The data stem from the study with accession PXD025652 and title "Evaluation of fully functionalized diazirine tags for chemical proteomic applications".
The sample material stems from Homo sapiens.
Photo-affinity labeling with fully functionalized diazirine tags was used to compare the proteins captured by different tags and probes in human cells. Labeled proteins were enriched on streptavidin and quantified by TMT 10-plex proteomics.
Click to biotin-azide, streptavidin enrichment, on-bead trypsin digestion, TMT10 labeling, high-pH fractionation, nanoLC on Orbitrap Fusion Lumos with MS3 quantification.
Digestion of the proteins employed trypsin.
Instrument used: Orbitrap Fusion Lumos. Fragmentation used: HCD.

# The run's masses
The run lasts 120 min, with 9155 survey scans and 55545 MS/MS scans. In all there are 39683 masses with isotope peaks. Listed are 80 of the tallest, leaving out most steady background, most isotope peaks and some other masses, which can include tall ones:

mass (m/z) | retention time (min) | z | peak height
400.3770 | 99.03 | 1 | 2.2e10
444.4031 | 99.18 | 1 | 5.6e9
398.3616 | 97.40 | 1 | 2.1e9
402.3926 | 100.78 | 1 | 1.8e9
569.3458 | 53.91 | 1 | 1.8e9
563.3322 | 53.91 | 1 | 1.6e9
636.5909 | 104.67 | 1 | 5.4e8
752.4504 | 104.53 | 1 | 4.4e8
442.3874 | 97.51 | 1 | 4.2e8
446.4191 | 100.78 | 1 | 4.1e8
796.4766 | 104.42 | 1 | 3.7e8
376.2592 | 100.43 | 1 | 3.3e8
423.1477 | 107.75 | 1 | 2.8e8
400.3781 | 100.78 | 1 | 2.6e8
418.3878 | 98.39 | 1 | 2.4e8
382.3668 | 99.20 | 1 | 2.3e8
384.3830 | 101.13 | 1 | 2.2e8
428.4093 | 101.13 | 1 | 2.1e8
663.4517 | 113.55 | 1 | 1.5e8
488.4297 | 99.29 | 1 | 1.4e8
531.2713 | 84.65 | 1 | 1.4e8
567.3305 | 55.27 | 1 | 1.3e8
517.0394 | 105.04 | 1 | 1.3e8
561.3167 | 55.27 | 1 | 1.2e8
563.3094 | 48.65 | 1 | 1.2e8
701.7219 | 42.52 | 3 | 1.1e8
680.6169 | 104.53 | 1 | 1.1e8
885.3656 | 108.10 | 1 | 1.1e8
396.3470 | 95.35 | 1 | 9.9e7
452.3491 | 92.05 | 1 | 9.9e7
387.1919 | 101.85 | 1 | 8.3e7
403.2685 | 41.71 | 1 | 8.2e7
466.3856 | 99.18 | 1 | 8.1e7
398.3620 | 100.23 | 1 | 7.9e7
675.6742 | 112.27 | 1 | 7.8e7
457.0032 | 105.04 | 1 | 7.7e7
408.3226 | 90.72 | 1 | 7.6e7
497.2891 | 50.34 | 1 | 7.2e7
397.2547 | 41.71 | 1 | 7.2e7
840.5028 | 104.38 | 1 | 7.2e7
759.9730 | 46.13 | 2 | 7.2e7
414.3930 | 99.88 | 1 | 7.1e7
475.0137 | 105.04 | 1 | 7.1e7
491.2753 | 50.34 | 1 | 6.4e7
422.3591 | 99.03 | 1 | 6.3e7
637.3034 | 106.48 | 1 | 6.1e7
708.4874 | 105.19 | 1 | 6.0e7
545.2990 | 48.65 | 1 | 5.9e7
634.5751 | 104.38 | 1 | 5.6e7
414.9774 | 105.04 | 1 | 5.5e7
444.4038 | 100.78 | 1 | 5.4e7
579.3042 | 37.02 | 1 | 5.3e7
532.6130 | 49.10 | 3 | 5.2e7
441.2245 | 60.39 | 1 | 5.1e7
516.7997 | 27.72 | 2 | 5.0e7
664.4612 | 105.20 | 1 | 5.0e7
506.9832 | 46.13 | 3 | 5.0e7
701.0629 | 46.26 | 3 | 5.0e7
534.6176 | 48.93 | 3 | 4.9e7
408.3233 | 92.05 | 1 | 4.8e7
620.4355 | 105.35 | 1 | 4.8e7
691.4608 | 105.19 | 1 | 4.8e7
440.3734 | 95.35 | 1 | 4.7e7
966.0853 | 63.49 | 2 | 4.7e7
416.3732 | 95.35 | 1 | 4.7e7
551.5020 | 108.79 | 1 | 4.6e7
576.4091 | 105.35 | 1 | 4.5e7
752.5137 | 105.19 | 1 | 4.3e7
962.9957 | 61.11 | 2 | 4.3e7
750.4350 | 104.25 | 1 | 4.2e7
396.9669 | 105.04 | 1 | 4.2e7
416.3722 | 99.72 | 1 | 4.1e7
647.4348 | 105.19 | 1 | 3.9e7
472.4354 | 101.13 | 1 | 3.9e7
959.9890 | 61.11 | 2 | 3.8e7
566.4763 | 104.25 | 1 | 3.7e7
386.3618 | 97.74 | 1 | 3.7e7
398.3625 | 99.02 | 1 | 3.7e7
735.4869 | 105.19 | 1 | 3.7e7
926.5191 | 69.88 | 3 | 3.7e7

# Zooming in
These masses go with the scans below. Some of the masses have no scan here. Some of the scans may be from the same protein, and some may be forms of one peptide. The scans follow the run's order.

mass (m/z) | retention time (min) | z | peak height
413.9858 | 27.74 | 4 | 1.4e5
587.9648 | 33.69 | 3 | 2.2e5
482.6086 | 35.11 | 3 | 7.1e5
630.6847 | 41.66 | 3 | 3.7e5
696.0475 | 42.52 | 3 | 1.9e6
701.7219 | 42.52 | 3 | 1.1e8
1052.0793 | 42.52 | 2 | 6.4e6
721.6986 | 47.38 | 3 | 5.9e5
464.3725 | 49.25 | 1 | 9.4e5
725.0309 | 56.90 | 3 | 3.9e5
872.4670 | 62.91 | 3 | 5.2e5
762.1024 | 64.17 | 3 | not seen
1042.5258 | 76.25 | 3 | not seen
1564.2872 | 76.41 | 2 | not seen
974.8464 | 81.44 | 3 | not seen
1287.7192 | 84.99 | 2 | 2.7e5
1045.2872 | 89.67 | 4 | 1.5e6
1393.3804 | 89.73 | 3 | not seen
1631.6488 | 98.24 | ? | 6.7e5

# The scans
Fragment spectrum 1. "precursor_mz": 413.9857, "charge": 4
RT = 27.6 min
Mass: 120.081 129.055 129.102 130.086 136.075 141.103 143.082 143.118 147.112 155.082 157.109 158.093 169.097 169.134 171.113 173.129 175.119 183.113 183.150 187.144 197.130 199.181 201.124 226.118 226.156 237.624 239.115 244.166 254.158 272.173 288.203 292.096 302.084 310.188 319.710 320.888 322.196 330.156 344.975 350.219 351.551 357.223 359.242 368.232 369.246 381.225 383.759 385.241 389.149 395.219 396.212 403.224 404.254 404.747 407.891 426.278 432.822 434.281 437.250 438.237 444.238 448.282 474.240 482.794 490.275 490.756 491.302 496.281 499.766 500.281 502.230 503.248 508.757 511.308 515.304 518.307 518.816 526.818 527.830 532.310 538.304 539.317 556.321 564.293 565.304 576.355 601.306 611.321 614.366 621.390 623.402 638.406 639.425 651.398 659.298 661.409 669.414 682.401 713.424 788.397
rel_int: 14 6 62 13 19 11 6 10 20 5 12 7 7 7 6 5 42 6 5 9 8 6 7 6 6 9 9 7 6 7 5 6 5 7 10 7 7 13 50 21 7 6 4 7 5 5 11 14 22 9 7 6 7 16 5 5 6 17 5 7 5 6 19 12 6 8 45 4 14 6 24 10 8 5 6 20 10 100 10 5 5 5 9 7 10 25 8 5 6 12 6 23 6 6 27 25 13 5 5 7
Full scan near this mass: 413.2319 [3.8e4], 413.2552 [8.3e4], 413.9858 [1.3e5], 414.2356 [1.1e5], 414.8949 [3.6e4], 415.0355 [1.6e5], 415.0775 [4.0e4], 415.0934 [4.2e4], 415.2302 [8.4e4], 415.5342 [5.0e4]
Top candidate: PSM[Oxidation]GLVANTKPIRPR, 98%
Protein: Monocarboxylate transporter 1 (SLC16A1, P53985)
Explained peaks:
y1-H2O	157.109
y1-NH3	158.093
y1	175.119
y2	272.173
SM[Oxidation]G internal	292.096
y5^2+	319.710
y9^3+	351.551
y6^2+	383.759
b4	389.149
y7^2+	434.281
b5-CH4SO	438.237
a5	474.240
y8-NH3^2+	482.794
y8^2+	491.302
b5	502.230
y9-NH3^2+	518.307
y9^2+	526.818
y10^2+	576.355
b6	601.306
y5-NH3	621.390
y5	638.406
y12^2+	661.409

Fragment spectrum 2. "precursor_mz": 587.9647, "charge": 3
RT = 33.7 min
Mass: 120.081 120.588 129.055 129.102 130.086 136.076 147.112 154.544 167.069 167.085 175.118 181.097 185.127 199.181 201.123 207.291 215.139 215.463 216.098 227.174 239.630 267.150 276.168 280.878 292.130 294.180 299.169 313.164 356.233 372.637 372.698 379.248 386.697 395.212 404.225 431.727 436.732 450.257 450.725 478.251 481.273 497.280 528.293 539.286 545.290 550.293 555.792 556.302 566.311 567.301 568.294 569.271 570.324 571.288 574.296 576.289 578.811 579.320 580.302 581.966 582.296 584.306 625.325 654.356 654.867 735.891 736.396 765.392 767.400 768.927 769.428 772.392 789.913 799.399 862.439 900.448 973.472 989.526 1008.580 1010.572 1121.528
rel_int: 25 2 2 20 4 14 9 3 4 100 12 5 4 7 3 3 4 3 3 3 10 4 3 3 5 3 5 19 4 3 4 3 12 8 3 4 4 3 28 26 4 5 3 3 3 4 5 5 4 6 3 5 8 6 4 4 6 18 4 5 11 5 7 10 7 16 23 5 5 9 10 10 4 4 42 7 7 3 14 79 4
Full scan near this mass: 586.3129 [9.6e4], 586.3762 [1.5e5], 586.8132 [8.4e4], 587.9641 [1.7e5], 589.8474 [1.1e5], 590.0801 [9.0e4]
Top candidate: RSPHFFQPTNQQFK, 99%
Protein: THO complex subunit 1 (THOC1, Q96FV9)
Explained peaks:
imm F	120.081
y1-H2O	129.102
y1-NH3	130.086
y1	147.112
b4^2+	239.630
y2	294.180
b5^2+	313.164
b6^2+	386.697
y7^2+	431.727
a4	450.257
b7^2+	450.725
b4	478.251
y4	550.293
PTNQQ internal	569.271
precursor-H2O^3+	581.966
precursor-NH3^3+	582.296
b5	625.325
y6	765.392
b6	772.392
y7	862.439
b7	900.448
y8-NH3	973.472

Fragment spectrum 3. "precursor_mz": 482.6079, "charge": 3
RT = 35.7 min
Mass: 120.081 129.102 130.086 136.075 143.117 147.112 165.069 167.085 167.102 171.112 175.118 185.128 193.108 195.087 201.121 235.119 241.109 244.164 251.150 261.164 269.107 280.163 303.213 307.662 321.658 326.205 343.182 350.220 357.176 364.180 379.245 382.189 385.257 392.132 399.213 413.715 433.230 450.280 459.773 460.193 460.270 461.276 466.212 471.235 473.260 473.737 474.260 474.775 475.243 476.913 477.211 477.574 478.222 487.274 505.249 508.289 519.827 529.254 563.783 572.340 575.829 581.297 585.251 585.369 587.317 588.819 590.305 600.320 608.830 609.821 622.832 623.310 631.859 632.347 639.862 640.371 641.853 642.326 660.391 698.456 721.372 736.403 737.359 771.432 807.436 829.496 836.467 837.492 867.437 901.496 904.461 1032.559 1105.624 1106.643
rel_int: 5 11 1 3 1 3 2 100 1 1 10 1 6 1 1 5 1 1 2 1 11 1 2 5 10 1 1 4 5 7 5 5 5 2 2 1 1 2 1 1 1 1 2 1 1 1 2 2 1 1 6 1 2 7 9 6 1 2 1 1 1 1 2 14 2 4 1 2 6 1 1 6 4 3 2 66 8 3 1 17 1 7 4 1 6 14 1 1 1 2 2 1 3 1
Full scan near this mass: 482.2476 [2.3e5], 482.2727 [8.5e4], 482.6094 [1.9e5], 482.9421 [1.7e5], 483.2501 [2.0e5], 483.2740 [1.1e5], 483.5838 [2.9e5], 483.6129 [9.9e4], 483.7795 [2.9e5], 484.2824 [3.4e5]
Top candidate: unidentified
Seems to contain ions of: RNYAHALDGLYR/3 at m/z 483.58, with y1 175.118, b4 505.249, y4 508.289, y5 623.310, y6 736.403, y7 807.436

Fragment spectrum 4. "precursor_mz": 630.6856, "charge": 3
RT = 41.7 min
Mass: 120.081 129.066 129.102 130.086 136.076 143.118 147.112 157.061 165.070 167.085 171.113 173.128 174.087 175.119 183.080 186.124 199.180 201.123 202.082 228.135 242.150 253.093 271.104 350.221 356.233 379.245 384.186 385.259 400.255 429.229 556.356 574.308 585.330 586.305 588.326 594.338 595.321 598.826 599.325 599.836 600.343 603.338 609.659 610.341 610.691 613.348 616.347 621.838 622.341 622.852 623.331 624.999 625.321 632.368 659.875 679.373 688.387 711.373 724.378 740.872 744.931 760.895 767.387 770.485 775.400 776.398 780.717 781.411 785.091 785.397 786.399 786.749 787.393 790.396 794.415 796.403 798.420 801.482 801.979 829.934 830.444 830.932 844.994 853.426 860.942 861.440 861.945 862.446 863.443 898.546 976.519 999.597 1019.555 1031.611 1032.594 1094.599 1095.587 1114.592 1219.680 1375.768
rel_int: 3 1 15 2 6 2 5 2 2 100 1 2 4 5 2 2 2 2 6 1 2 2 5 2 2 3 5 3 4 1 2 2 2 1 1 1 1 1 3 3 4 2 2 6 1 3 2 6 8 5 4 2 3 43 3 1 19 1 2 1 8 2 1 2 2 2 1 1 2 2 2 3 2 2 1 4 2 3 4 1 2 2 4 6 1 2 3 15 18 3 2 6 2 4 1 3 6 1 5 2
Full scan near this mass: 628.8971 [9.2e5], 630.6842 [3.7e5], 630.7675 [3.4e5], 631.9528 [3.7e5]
Top candidate: NSSLIGVGYTQTLRPGVK, 99%
Protein: Non-selective voltage-gated ion channel VDAC2 (VDAC2, P45880)
Explained peaks:
y1-H2O	129.102
y1-NH3	130.086
imm Y	136.076
y1	147.112
a2	174.087
b2	202.082
b3-H2O	271.104
b4-H2O	384.186
y4	400.255
y5	556.356
y11^2+	610.341
y12^2+	659.875
y13^2+	688.387
b8-NH3	711.373
y14^2+	744.931
y7	770.485
y16^2+	844.994
y8	898.546
y9	999.597
y11	1219.680
y13	1375.768

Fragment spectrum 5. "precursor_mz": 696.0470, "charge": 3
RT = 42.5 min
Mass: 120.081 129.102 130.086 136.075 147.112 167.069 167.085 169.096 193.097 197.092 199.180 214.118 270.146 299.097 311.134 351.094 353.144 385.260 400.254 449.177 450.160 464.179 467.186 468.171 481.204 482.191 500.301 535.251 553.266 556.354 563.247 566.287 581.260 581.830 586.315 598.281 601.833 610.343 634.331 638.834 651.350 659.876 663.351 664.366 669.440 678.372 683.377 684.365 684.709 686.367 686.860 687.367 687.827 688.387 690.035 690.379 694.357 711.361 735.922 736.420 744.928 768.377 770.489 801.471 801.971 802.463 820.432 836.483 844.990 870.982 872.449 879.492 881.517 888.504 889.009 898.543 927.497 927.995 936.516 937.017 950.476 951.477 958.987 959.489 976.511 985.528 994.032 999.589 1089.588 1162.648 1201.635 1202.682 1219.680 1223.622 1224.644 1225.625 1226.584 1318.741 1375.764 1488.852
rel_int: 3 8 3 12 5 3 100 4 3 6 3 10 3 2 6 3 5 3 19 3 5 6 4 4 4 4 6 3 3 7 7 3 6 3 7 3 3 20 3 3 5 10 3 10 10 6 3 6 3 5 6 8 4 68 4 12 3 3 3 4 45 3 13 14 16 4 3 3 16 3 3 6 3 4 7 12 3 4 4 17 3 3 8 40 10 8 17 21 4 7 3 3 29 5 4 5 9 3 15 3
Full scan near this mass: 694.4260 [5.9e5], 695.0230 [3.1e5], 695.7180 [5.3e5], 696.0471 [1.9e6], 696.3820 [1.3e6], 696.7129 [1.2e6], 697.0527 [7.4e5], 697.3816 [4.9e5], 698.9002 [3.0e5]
Against scan 4, the neutral mass is about 196.08 Da heavier. The peaks in common include scan 4's y9, y11, y11^2+, y12^2+, y13, y13^2+, y14^2+ and y16^2+.
Top candidate: VNN[Ammonia-loss]SSLIGVGYTQTLRPGVK, 90%
Protein: Non-selective voltage-gated ion channel VDAC2 (VDAC2, P45880)
Explained peaks:
y1-H2O	129.102
y1-NH3	130.086
imm Y	136.075
y1	147.112
b2-NH3	197.092
b2	214.118
NN[Ammonia-loss]S internal	299.097
b3	311.134
y4	400.254
b5-H2O	467.186
b5-NH3	468.171
y9^2+	500.301
y5	556.354
b6-NH3	581.260
y10^2+	581.830
b6	598.281
y11-NH3^2+	601.833
y11^2+	610.343
y12^2+	659.876
y6	669.440
y13^2+	688.387
precursor-H2O^3+	690.035
precursor-NH3^3+	690.379
b7	711.361
y14-H2O^2+	735.922
y14-NH3^2+	736.420
y14^2+	744.928
b8	768.377
y7	770.489
y15^2+	801.471
y15^2+ iso1	801.971
y16-NH3^2+	836.483
y16^2+	844.990
y17-H2O^2+	879.492
y8-NH3	881.517
y17^2+	888.504
y17^2+ iso1	889.009
y8	898.543
y18-H2O^2+	927.995
y18^2+	937.017
y19-NH3^2+	985.528
y19^2+	994.032
y9	999.589
y10	1162.648
y11	1219.680
y12	1318.741
y13	1375.764
y14	1488.852

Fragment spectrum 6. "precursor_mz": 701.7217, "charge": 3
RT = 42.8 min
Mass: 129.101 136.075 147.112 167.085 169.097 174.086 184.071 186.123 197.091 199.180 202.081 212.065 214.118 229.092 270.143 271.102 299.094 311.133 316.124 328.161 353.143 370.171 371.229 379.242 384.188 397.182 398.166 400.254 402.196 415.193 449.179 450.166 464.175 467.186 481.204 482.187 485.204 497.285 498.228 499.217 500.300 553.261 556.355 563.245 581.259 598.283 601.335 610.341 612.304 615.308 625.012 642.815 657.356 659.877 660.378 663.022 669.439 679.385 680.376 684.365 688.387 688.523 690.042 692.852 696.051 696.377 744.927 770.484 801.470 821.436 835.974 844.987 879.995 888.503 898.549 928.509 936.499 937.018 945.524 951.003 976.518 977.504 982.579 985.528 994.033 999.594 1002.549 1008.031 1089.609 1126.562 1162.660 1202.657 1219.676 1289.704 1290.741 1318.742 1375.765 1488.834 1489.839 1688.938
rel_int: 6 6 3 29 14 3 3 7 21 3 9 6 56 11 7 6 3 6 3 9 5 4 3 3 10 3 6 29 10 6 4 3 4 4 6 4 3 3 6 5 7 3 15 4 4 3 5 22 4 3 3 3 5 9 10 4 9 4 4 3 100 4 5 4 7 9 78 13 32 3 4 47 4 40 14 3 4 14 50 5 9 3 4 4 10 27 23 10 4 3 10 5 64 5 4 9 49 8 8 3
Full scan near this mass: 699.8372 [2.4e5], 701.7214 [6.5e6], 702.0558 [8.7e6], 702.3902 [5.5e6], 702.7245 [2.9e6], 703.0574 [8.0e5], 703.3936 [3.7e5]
Relative to scan 5, this peptide measures about 17.02 Da heavier. Shared peaks include scan 5's y12, y12^2+, y13, y13^2+, y14^2+, y15^2+, y16^2+ and y17^2+. Shifted by that mass, divided by the ion's charge: that scan's b3 to 328.161, b6 to 615.308, y18^2+ to 945.524, y19^2+ to 1002.549.
Top candidate: VNNSSLIGVGYTQTLRPGVK, 99%
Protein: Non-selective voltage-gated ion channel VDAC2 (VDAC2, P45880)
Explained peaks:
y1-H2O	129.101
imm Y	136.075
y1	147.112
NS-CO internal	174.086
NS-H2O internal	184.071
a2	186.123
b2-NH3	197.091
NS internal	202.081
b2	214.118
NN internal	229.092
b3-NH3	311.133
NNS internal	316.124
b3	328.161
SLIG internal	371.229
b4-H2O	397.182
b4-NH3	398.166
y4	400.254
NSSL internal	402.196
b4	415.193
y9^2+	500.300
y5	556.355
b6-NH3	598.283
y11-H2O^2+	601.335
y11^2+	610.341
b6	615.308
y12^2+	659.877
y12^2+ iso1	660.378
y6	669.439
y13-H2O^2+	679.385
y13^2+	688.387
precursor-NH3^3+	696.051
y14^2+	744.927
y7	770.484
y15^2+	801.470
y16-H2O^2+	835.974
y16^2+	844.987
y17-NH3^2+	879.995
y17^2+	888.503
y8	898.549
y18-NH3^2+	937.018
y18^2+	945.524
y19-NH3^2+	994.033
y9	999.594
y19^2+	1002.549
y10	1162.660
y11-NH3	1202.657
y11	1219.676
y12	1318.742
y13	1375.765

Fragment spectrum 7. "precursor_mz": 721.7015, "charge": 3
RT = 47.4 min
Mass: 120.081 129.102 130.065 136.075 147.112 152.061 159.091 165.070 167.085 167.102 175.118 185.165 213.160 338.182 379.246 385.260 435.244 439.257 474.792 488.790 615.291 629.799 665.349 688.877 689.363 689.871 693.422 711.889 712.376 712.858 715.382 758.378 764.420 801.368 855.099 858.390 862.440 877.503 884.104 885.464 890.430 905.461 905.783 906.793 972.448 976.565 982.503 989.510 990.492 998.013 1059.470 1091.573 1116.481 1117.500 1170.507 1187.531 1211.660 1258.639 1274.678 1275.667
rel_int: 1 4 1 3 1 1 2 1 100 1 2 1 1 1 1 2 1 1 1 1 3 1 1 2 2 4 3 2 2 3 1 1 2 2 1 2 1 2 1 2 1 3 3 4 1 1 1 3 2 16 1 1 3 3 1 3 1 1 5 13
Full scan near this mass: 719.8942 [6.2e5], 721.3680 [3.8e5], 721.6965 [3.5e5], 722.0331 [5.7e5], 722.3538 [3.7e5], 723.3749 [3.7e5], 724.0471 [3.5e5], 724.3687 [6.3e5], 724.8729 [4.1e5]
Top candidate: GGKHWVVIVAGSNGWYNYR, 90%
Protein: Legumain (LGMN, Q99538)
Explained peaks:
imm Y	136.075
imm W	159.091
y1	175.118
y2	338.182
b8^2+	439.257
b9^2+	488.790
y4	615.291
b6	665.349
b7	764.420
y5	801.368
y6	858.390
b8	877.503
y7	972.448
b9	976.565
y8	1059.470
y9	1116.481
y10-NH3	1170.507
y10	1187.531

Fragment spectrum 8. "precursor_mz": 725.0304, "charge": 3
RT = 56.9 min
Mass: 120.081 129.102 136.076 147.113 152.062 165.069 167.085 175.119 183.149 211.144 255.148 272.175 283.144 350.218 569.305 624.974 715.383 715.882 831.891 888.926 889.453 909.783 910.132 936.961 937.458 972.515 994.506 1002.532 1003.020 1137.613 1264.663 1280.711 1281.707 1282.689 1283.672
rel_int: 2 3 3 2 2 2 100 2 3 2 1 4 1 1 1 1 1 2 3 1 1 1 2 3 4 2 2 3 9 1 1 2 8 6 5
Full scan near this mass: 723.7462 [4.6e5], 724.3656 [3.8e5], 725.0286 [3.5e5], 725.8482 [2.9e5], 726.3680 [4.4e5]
Top candidate: WLPLYGC[Carbamidomethyl]YFAQHGGIYVK at M+1, 60%
Protein: 1-acyl-sn-glycerol-3-phosphate acyltransferase epsilon (AGPAT5, Q9NUQ2), if the peptide is right
Explained peaks:
imm F	120.081
y1-H2O	129.102
imm Y	136.076
y1	147.113
a2	272.175
y16^3+	624.974
y14^2+	831.891
y16^2+	936.961
y16^2+ iso1	937.458
y9	972.515

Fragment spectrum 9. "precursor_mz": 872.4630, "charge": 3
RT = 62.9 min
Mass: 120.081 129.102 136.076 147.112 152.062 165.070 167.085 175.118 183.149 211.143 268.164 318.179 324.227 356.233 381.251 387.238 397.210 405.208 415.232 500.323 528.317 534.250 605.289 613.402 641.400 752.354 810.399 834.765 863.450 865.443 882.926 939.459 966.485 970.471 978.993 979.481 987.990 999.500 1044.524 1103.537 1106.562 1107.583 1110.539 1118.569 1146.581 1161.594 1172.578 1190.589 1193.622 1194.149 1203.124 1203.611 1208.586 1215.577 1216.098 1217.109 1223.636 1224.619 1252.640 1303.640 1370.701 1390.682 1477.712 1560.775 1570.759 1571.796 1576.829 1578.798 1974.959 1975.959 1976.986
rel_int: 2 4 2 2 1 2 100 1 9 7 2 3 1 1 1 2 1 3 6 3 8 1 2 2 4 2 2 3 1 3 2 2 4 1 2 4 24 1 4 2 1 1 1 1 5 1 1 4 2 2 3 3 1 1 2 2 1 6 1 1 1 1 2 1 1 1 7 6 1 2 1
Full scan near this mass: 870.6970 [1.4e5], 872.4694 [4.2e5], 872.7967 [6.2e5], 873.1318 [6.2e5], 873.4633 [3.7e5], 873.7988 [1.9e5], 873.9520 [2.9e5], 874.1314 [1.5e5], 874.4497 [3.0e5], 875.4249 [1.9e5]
Top candidate: IPIGFIPLGETSSLSHTLFAESGNK, 99%
Protein: Acylglycerol kinase, mitochondrial (AGK, Q53H12)
Explained peaks:
imm F	120.081
y1-H2O	129.102
y1	147.112
a2	183.149
b2	211.143
PIG internal	268.164
y3	318.179
b3	324.227
b4	381.251
PLGE internal	397.210
y4	405.208
PIGF internal	415.232
a5	500.323
b5	528.317
y5	534.250
y6	605.289
a6	613.402
b6	641.400
y7	752.354
y24^3+	834.765
y8	865.443
y17^2+	882.926
y18^2+	939.459
y9	966.485
y19-H2O^2+	978.993
y19-NH3^2+	979.481
y19^2+	987.990
y20^2+	1044.524
y10	1103.537
y22^2+	1146.581
y11-H2O	1172.578
y11	1190.589
y23^2+	1203.124
y12	1303.640
y13	1390.682
y14	1477.712
y15-H2O	1560.775
y15	1578.798
y19	1974.959
y19 iso1	1975.959

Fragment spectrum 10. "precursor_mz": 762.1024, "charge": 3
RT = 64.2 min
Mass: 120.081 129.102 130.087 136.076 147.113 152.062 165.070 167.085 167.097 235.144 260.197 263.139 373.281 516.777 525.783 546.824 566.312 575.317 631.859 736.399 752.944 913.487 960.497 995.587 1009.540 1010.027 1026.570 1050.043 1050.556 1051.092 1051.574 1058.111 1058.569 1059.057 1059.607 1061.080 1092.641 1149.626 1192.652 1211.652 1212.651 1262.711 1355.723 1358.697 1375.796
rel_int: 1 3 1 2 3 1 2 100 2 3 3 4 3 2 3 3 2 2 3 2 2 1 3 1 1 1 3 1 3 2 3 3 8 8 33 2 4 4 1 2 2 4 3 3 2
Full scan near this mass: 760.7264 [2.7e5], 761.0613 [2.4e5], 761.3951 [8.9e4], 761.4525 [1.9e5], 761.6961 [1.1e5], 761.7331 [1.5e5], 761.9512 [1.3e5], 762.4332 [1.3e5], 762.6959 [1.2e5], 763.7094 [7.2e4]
Top candidate: YWYLGPLKIKAAHFFSTLK at M+1, 55%
Protein: Acylglycerol kinase, mitochondrial (AGK, Q53H12), if the peptide is right
Explained peaks:
imm F	120.081
y1-H2O	129.102
y1-NH3	130.087
imm Y	136.076
y1	147.113
y2	260.197
y10-H2O^2+	566.312
y10^2+	575.317
b10^2+	631.859
y18-H2O^2+	1051.574
y10	1149.626
b10	1262.711

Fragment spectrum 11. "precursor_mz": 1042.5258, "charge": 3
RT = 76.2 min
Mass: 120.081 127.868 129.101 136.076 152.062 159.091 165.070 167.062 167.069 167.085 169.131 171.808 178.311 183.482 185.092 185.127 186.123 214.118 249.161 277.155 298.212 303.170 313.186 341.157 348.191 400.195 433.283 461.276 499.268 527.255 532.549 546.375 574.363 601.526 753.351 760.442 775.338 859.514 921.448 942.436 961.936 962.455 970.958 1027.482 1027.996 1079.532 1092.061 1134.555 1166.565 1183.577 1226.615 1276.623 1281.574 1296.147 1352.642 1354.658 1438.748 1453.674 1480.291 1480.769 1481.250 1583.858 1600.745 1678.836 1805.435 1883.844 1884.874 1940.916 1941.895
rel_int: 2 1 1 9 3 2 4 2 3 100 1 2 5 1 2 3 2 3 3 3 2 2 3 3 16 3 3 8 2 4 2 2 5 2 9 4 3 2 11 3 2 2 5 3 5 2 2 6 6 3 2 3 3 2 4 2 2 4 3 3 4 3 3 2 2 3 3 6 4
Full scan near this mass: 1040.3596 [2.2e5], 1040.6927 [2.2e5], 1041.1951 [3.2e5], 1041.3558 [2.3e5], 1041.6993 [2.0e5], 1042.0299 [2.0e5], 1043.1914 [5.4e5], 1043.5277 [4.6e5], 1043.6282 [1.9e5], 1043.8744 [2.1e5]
Top candidate: ALYLLWVNVLGPWFTADSGTPAPEHNEK, 99%
Protein: Transmembrane protein 208 (TMEM208, Q9BTX3)
Explained peaks:
imm F	120.081
y1-H2O	129.101
imm Y	136.076
imm W	159.091
b2	185.127
VNV internal	313.186
b3	348.191
a4	433.283
b4	461.276
WVNV internal	499.268
y4	527.255
b5	574.363
y6	753.351
b6	760.442
b7	859.514
y8	921.448
y17^2+	942.436
y18-H2O^2+	961.936
y18^2+	970.958
y19^2+	1027.482
y10	1079.532
y11	1166.565
y22^2+	1183.577
y23^2+	1276.623
y12	1281.574
y13	1352.642
y14	1453.674
b27-H2O^2+	1481.250
y15	1600.745
y17	1883.844
y18	1940.916

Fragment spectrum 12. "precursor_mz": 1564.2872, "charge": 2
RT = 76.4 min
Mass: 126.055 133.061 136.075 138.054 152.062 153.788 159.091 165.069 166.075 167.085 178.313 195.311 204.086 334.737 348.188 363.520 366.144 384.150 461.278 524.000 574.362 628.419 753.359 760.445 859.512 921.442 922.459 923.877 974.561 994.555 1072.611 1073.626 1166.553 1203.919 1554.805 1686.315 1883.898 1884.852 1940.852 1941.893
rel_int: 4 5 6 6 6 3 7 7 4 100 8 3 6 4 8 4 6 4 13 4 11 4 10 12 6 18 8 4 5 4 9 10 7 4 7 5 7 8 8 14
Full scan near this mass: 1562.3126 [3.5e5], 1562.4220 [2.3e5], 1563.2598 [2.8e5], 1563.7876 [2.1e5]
Top candidate: ALYLLWVNVLGPWFTADSGTPAPEHNEK at M+2, 90%
Protein: Transmembrane protein 208 (TMEM208, Q9BTX3)
Explained peaks:
imm Y	136.075
imm W	159.091
b3	348.188
b4	461.278
b5	574.362
y6	753.359
b6	760.445
b7	859.512
y8	921.442
b9	1072.611
y11	1166.553
precursor-NH3^2+	1554.805
y18	1940.852

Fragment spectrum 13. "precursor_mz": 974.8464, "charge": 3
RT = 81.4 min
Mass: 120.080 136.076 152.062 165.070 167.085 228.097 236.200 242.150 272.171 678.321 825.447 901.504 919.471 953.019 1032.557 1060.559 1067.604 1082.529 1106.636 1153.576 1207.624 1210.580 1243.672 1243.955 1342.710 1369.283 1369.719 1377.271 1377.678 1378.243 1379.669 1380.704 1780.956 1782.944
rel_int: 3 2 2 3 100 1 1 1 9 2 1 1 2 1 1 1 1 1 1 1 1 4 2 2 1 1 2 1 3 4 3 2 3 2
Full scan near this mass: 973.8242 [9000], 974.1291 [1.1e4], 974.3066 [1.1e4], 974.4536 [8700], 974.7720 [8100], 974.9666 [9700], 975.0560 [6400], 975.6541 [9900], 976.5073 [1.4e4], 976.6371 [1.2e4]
Top candidate: TGSVPSLAAGLLFGSLAGLGAYQLYQDPR, 90%
Protein: Transmembrane protein 14B (TMEM14B, Q9NUH8)
Explained peaks:
imm F	120.080
imm Y	136.076
b3-H2O	228.097
y2	272.171
y5	678.321
y7	919.471
y19-H2O^2+	1032.557
b12	1067.604
y8	1082.529
y9	1153.576
y10	1210.580
y12	1380.704

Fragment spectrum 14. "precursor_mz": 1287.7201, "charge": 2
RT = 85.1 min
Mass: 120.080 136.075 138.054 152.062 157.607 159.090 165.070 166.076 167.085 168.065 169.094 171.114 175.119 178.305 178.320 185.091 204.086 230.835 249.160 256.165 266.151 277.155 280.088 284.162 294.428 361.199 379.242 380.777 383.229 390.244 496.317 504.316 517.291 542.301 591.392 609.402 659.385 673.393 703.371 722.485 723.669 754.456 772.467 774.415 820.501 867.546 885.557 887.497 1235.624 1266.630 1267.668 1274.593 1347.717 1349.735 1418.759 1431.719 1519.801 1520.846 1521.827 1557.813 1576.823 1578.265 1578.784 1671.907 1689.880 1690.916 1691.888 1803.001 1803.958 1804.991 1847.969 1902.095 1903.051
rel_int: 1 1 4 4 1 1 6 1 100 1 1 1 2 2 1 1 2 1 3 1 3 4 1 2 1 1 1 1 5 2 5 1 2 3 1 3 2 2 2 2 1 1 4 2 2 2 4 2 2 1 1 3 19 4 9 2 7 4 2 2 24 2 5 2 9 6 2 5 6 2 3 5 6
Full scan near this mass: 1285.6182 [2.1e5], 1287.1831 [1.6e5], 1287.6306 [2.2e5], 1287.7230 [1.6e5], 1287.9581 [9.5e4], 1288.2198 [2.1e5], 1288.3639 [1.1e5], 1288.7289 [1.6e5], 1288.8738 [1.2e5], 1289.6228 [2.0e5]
Top candidate: YLLPSVVLLGTAPTYVLAWGVWR, 99%
Protein: 1-acyl-sn-glycerol-3-phosphate acyltransferase epsilon (AGPAT5, Q9NUQ2)
Explained peaks:
imm Y	136.075
imm W	159.090
y1	175.119
a2	249.160
PSV-H2O internal	266.151
b2	277.155
PSV internal	284.162
y2	361.199
PSVV internal	383.229
b3	390.244
PSVVL internal	496.317
y4	517.291
PSVVLL internal	609.402
b6	673.393
y5	703.371
b7-H2O	754.456
b7	772.467
y6	774.415
b8-H2O	867.546
b8	885.557
y7	887.497
y11	1347.717
y12	1418.759
y13	1519.801
y14	1576.823
y15-H2O	1671.907
y15	1689.880
y16	1803.001
y17	1902.095

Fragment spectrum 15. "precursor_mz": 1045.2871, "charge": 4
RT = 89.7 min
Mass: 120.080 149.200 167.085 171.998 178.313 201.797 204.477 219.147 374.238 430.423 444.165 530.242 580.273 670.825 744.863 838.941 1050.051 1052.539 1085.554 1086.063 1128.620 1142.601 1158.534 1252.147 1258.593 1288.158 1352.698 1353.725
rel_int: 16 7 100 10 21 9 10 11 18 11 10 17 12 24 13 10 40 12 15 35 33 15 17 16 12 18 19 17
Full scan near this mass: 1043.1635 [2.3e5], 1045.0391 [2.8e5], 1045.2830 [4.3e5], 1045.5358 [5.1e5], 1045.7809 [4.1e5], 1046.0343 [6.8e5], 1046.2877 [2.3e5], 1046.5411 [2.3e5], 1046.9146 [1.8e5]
Top candidate: SEC[Carbamidomethyl]SKPEQLVVTFVAGYIAGVFC[Carbamidomethyl]AIVSHPADSVVSVLNK, 60%
Protein: Solute carrier family 25 member 3 (SLC25A3, Q00325), if the peptide is right
Explained peaks:
imm F	120.080
y3	374.238
b9^2+	530.242
b12-H2O^2+	670.825
b13-NH3^2+	744.863
y20^2+	1050.051
y21^2+	1085.554
y21^2+ iso1	1086.063
y11	1128.620
b10	1158.534
y24^2+	1252.147
y13	1352.698

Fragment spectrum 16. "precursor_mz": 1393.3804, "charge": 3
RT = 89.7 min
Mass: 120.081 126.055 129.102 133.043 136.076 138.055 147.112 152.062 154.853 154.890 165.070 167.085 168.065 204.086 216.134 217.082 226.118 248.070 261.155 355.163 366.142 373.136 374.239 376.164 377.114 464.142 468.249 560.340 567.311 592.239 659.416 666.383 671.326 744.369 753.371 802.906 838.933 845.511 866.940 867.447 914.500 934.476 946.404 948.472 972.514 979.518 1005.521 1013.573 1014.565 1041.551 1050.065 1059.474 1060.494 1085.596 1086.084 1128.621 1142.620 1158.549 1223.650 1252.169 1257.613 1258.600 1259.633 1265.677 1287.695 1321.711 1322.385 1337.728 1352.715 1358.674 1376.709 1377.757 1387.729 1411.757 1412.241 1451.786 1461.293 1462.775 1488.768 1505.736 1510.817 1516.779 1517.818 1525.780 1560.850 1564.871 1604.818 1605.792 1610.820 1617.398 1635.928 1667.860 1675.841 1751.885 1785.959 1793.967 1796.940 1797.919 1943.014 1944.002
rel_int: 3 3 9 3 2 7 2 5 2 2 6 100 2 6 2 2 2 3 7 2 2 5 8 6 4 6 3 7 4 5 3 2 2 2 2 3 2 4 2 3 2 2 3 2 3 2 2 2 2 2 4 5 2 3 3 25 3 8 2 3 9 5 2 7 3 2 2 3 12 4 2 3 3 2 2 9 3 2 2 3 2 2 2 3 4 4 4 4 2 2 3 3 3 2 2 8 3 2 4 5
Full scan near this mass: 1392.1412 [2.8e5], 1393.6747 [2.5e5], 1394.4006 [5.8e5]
Top candidate: SEC[Carbamidomethyl]SKPEQLVVTFVAGYIAGVFC[Carbamidomethyl]AIVSHPADSVVSVLNK, 99%
Protein: Solute carrier family 25 member 3 (SLC25A3, Q00325)
Explained peaks:
imm F	120.081
y1-H2O	129.102
imm C(cam)	133.043
imm Y	136.076
y1	147.112
SK internal	216.134
b2	217.082
C[Carbamidomethyl]S internal	248.070
y2	261.155
PEQ internal	355.163
y3	374.239
C[Carbamidomethyl]SK internal	376.164
b3	377.114
b4	464.142
PEQL internal	468.249
y5	560.340
PEQLV internal	567.311
b5	592.239
y6	659.416
PEQLVV internal	666.383
b12-NH3^2+	671.326
b13-H2O^2+	744.369
b13^2+	753.371
b14^2+	802.906
y8	845.511
b16^2+	866.940
b16^2+ iso1	867.447
b8	946.404
b17^2+	948.472
y10-H2O	1013.573
y10-NH3	1014.565
y20-NH3^2+	1041.551
y20^2+	1050.065
b9	1059.474
y11	1128.621
b10	1158.549
y23^2+	1223.650
y24^2+	1252.169
b11	1257.613
y12	1265.677
y25^2+	1287.695
y13	1352.715
b12	1358.674
precursor-NH3^3+	1387.729
y14	1451.786
y28^2+	1461.293
b13	1505.736
y29^2+	1510.817
b28-H2O^2+	1516.779
b28^2+	1525.780
y15	1564.871
b14	1604.818
y16	1635.928
b15	1675.841
b33-NH3^2+	1751.885
y34^2+	1793.967
y18	1943.014
y18 iso1	1944.002

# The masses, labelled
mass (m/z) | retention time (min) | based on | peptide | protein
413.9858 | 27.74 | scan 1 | PSM[Oxidation]GLVANTKPIRPR | SLC16A1
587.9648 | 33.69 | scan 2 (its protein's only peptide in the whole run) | RSPHFFQPTNQQFK | THOC1 (rests on one peptide)
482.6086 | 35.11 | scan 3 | unlabelled | -
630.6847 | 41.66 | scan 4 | NSSLIGVGYTQTLRPGVK | VDAC2
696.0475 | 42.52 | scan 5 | VNN[Ammonia-loss]SSLIGVGYTQTLRPGVK | VDAC2
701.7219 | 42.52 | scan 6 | VNNSSLIGVGYTQTLRPGVK | VDAC2
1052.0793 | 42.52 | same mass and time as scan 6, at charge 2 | VNNSSLIGVGYTQTLRPGVK | VDAC2
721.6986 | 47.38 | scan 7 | GGKHWVVIVAGSNGWYNYR | LGMN
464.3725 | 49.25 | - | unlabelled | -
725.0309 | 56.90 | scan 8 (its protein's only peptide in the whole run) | WLPLYGC[Carbamidomethyl]YFAQHGGIYVK at M+1 (uncertain) | AGPAT5, if the peptide is right (rests on one peptide)
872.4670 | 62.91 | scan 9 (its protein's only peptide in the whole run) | IPIGFIPLGETSSLSHTLFAESGNK | AGK (rests on one peptide)
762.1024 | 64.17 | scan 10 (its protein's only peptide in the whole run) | YWYLGPLKIKAAHFFSTLK at M+1 (uncertain) | AGK, if the peptide is right (rests on one peptide)
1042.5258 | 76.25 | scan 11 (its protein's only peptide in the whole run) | ALYLLWVNVLGPWFTADSGTPAPEHNEK | TMEM208 (rests on one peptide)
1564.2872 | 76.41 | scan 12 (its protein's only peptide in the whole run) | ALYLLWVNVLGPWFTADSGTPAPEHNEK at M+2 | TMEM208 (rests on one peptide)
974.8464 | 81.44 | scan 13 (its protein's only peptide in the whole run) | TGSVPSLAAGLLFGSLAGLGAYQLYQDPR | TMEM14B (rests on one peptide)
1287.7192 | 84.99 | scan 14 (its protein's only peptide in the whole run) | YLLPSVVLLGTAPTYVLAWGVWR | AGPAT5 (rests on one peptide)
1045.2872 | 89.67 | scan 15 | SEC[Carbamidomethyl]SKPEQLVVTFVAGYIAGVFC[Carbamidomethyl]AIVSHPADSVVSVLNK (uncertain) | SLC25A3, if the peptide is right
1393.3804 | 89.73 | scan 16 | SEC[Carbamidomethyl]SKPEQLVVTFVAGYIAGVFC[Carbamidomethyl]AIVSHPADSVVSVLNK | SLC25A3
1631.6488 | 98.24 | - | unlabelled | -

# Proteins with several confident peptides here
- Scans 4, 5 and 6: 2 peptides of Non-selective voltage-gated ion channel VDAC2 (VDAC2, P45880). These scans cover residues 248-267 of its 294 residues.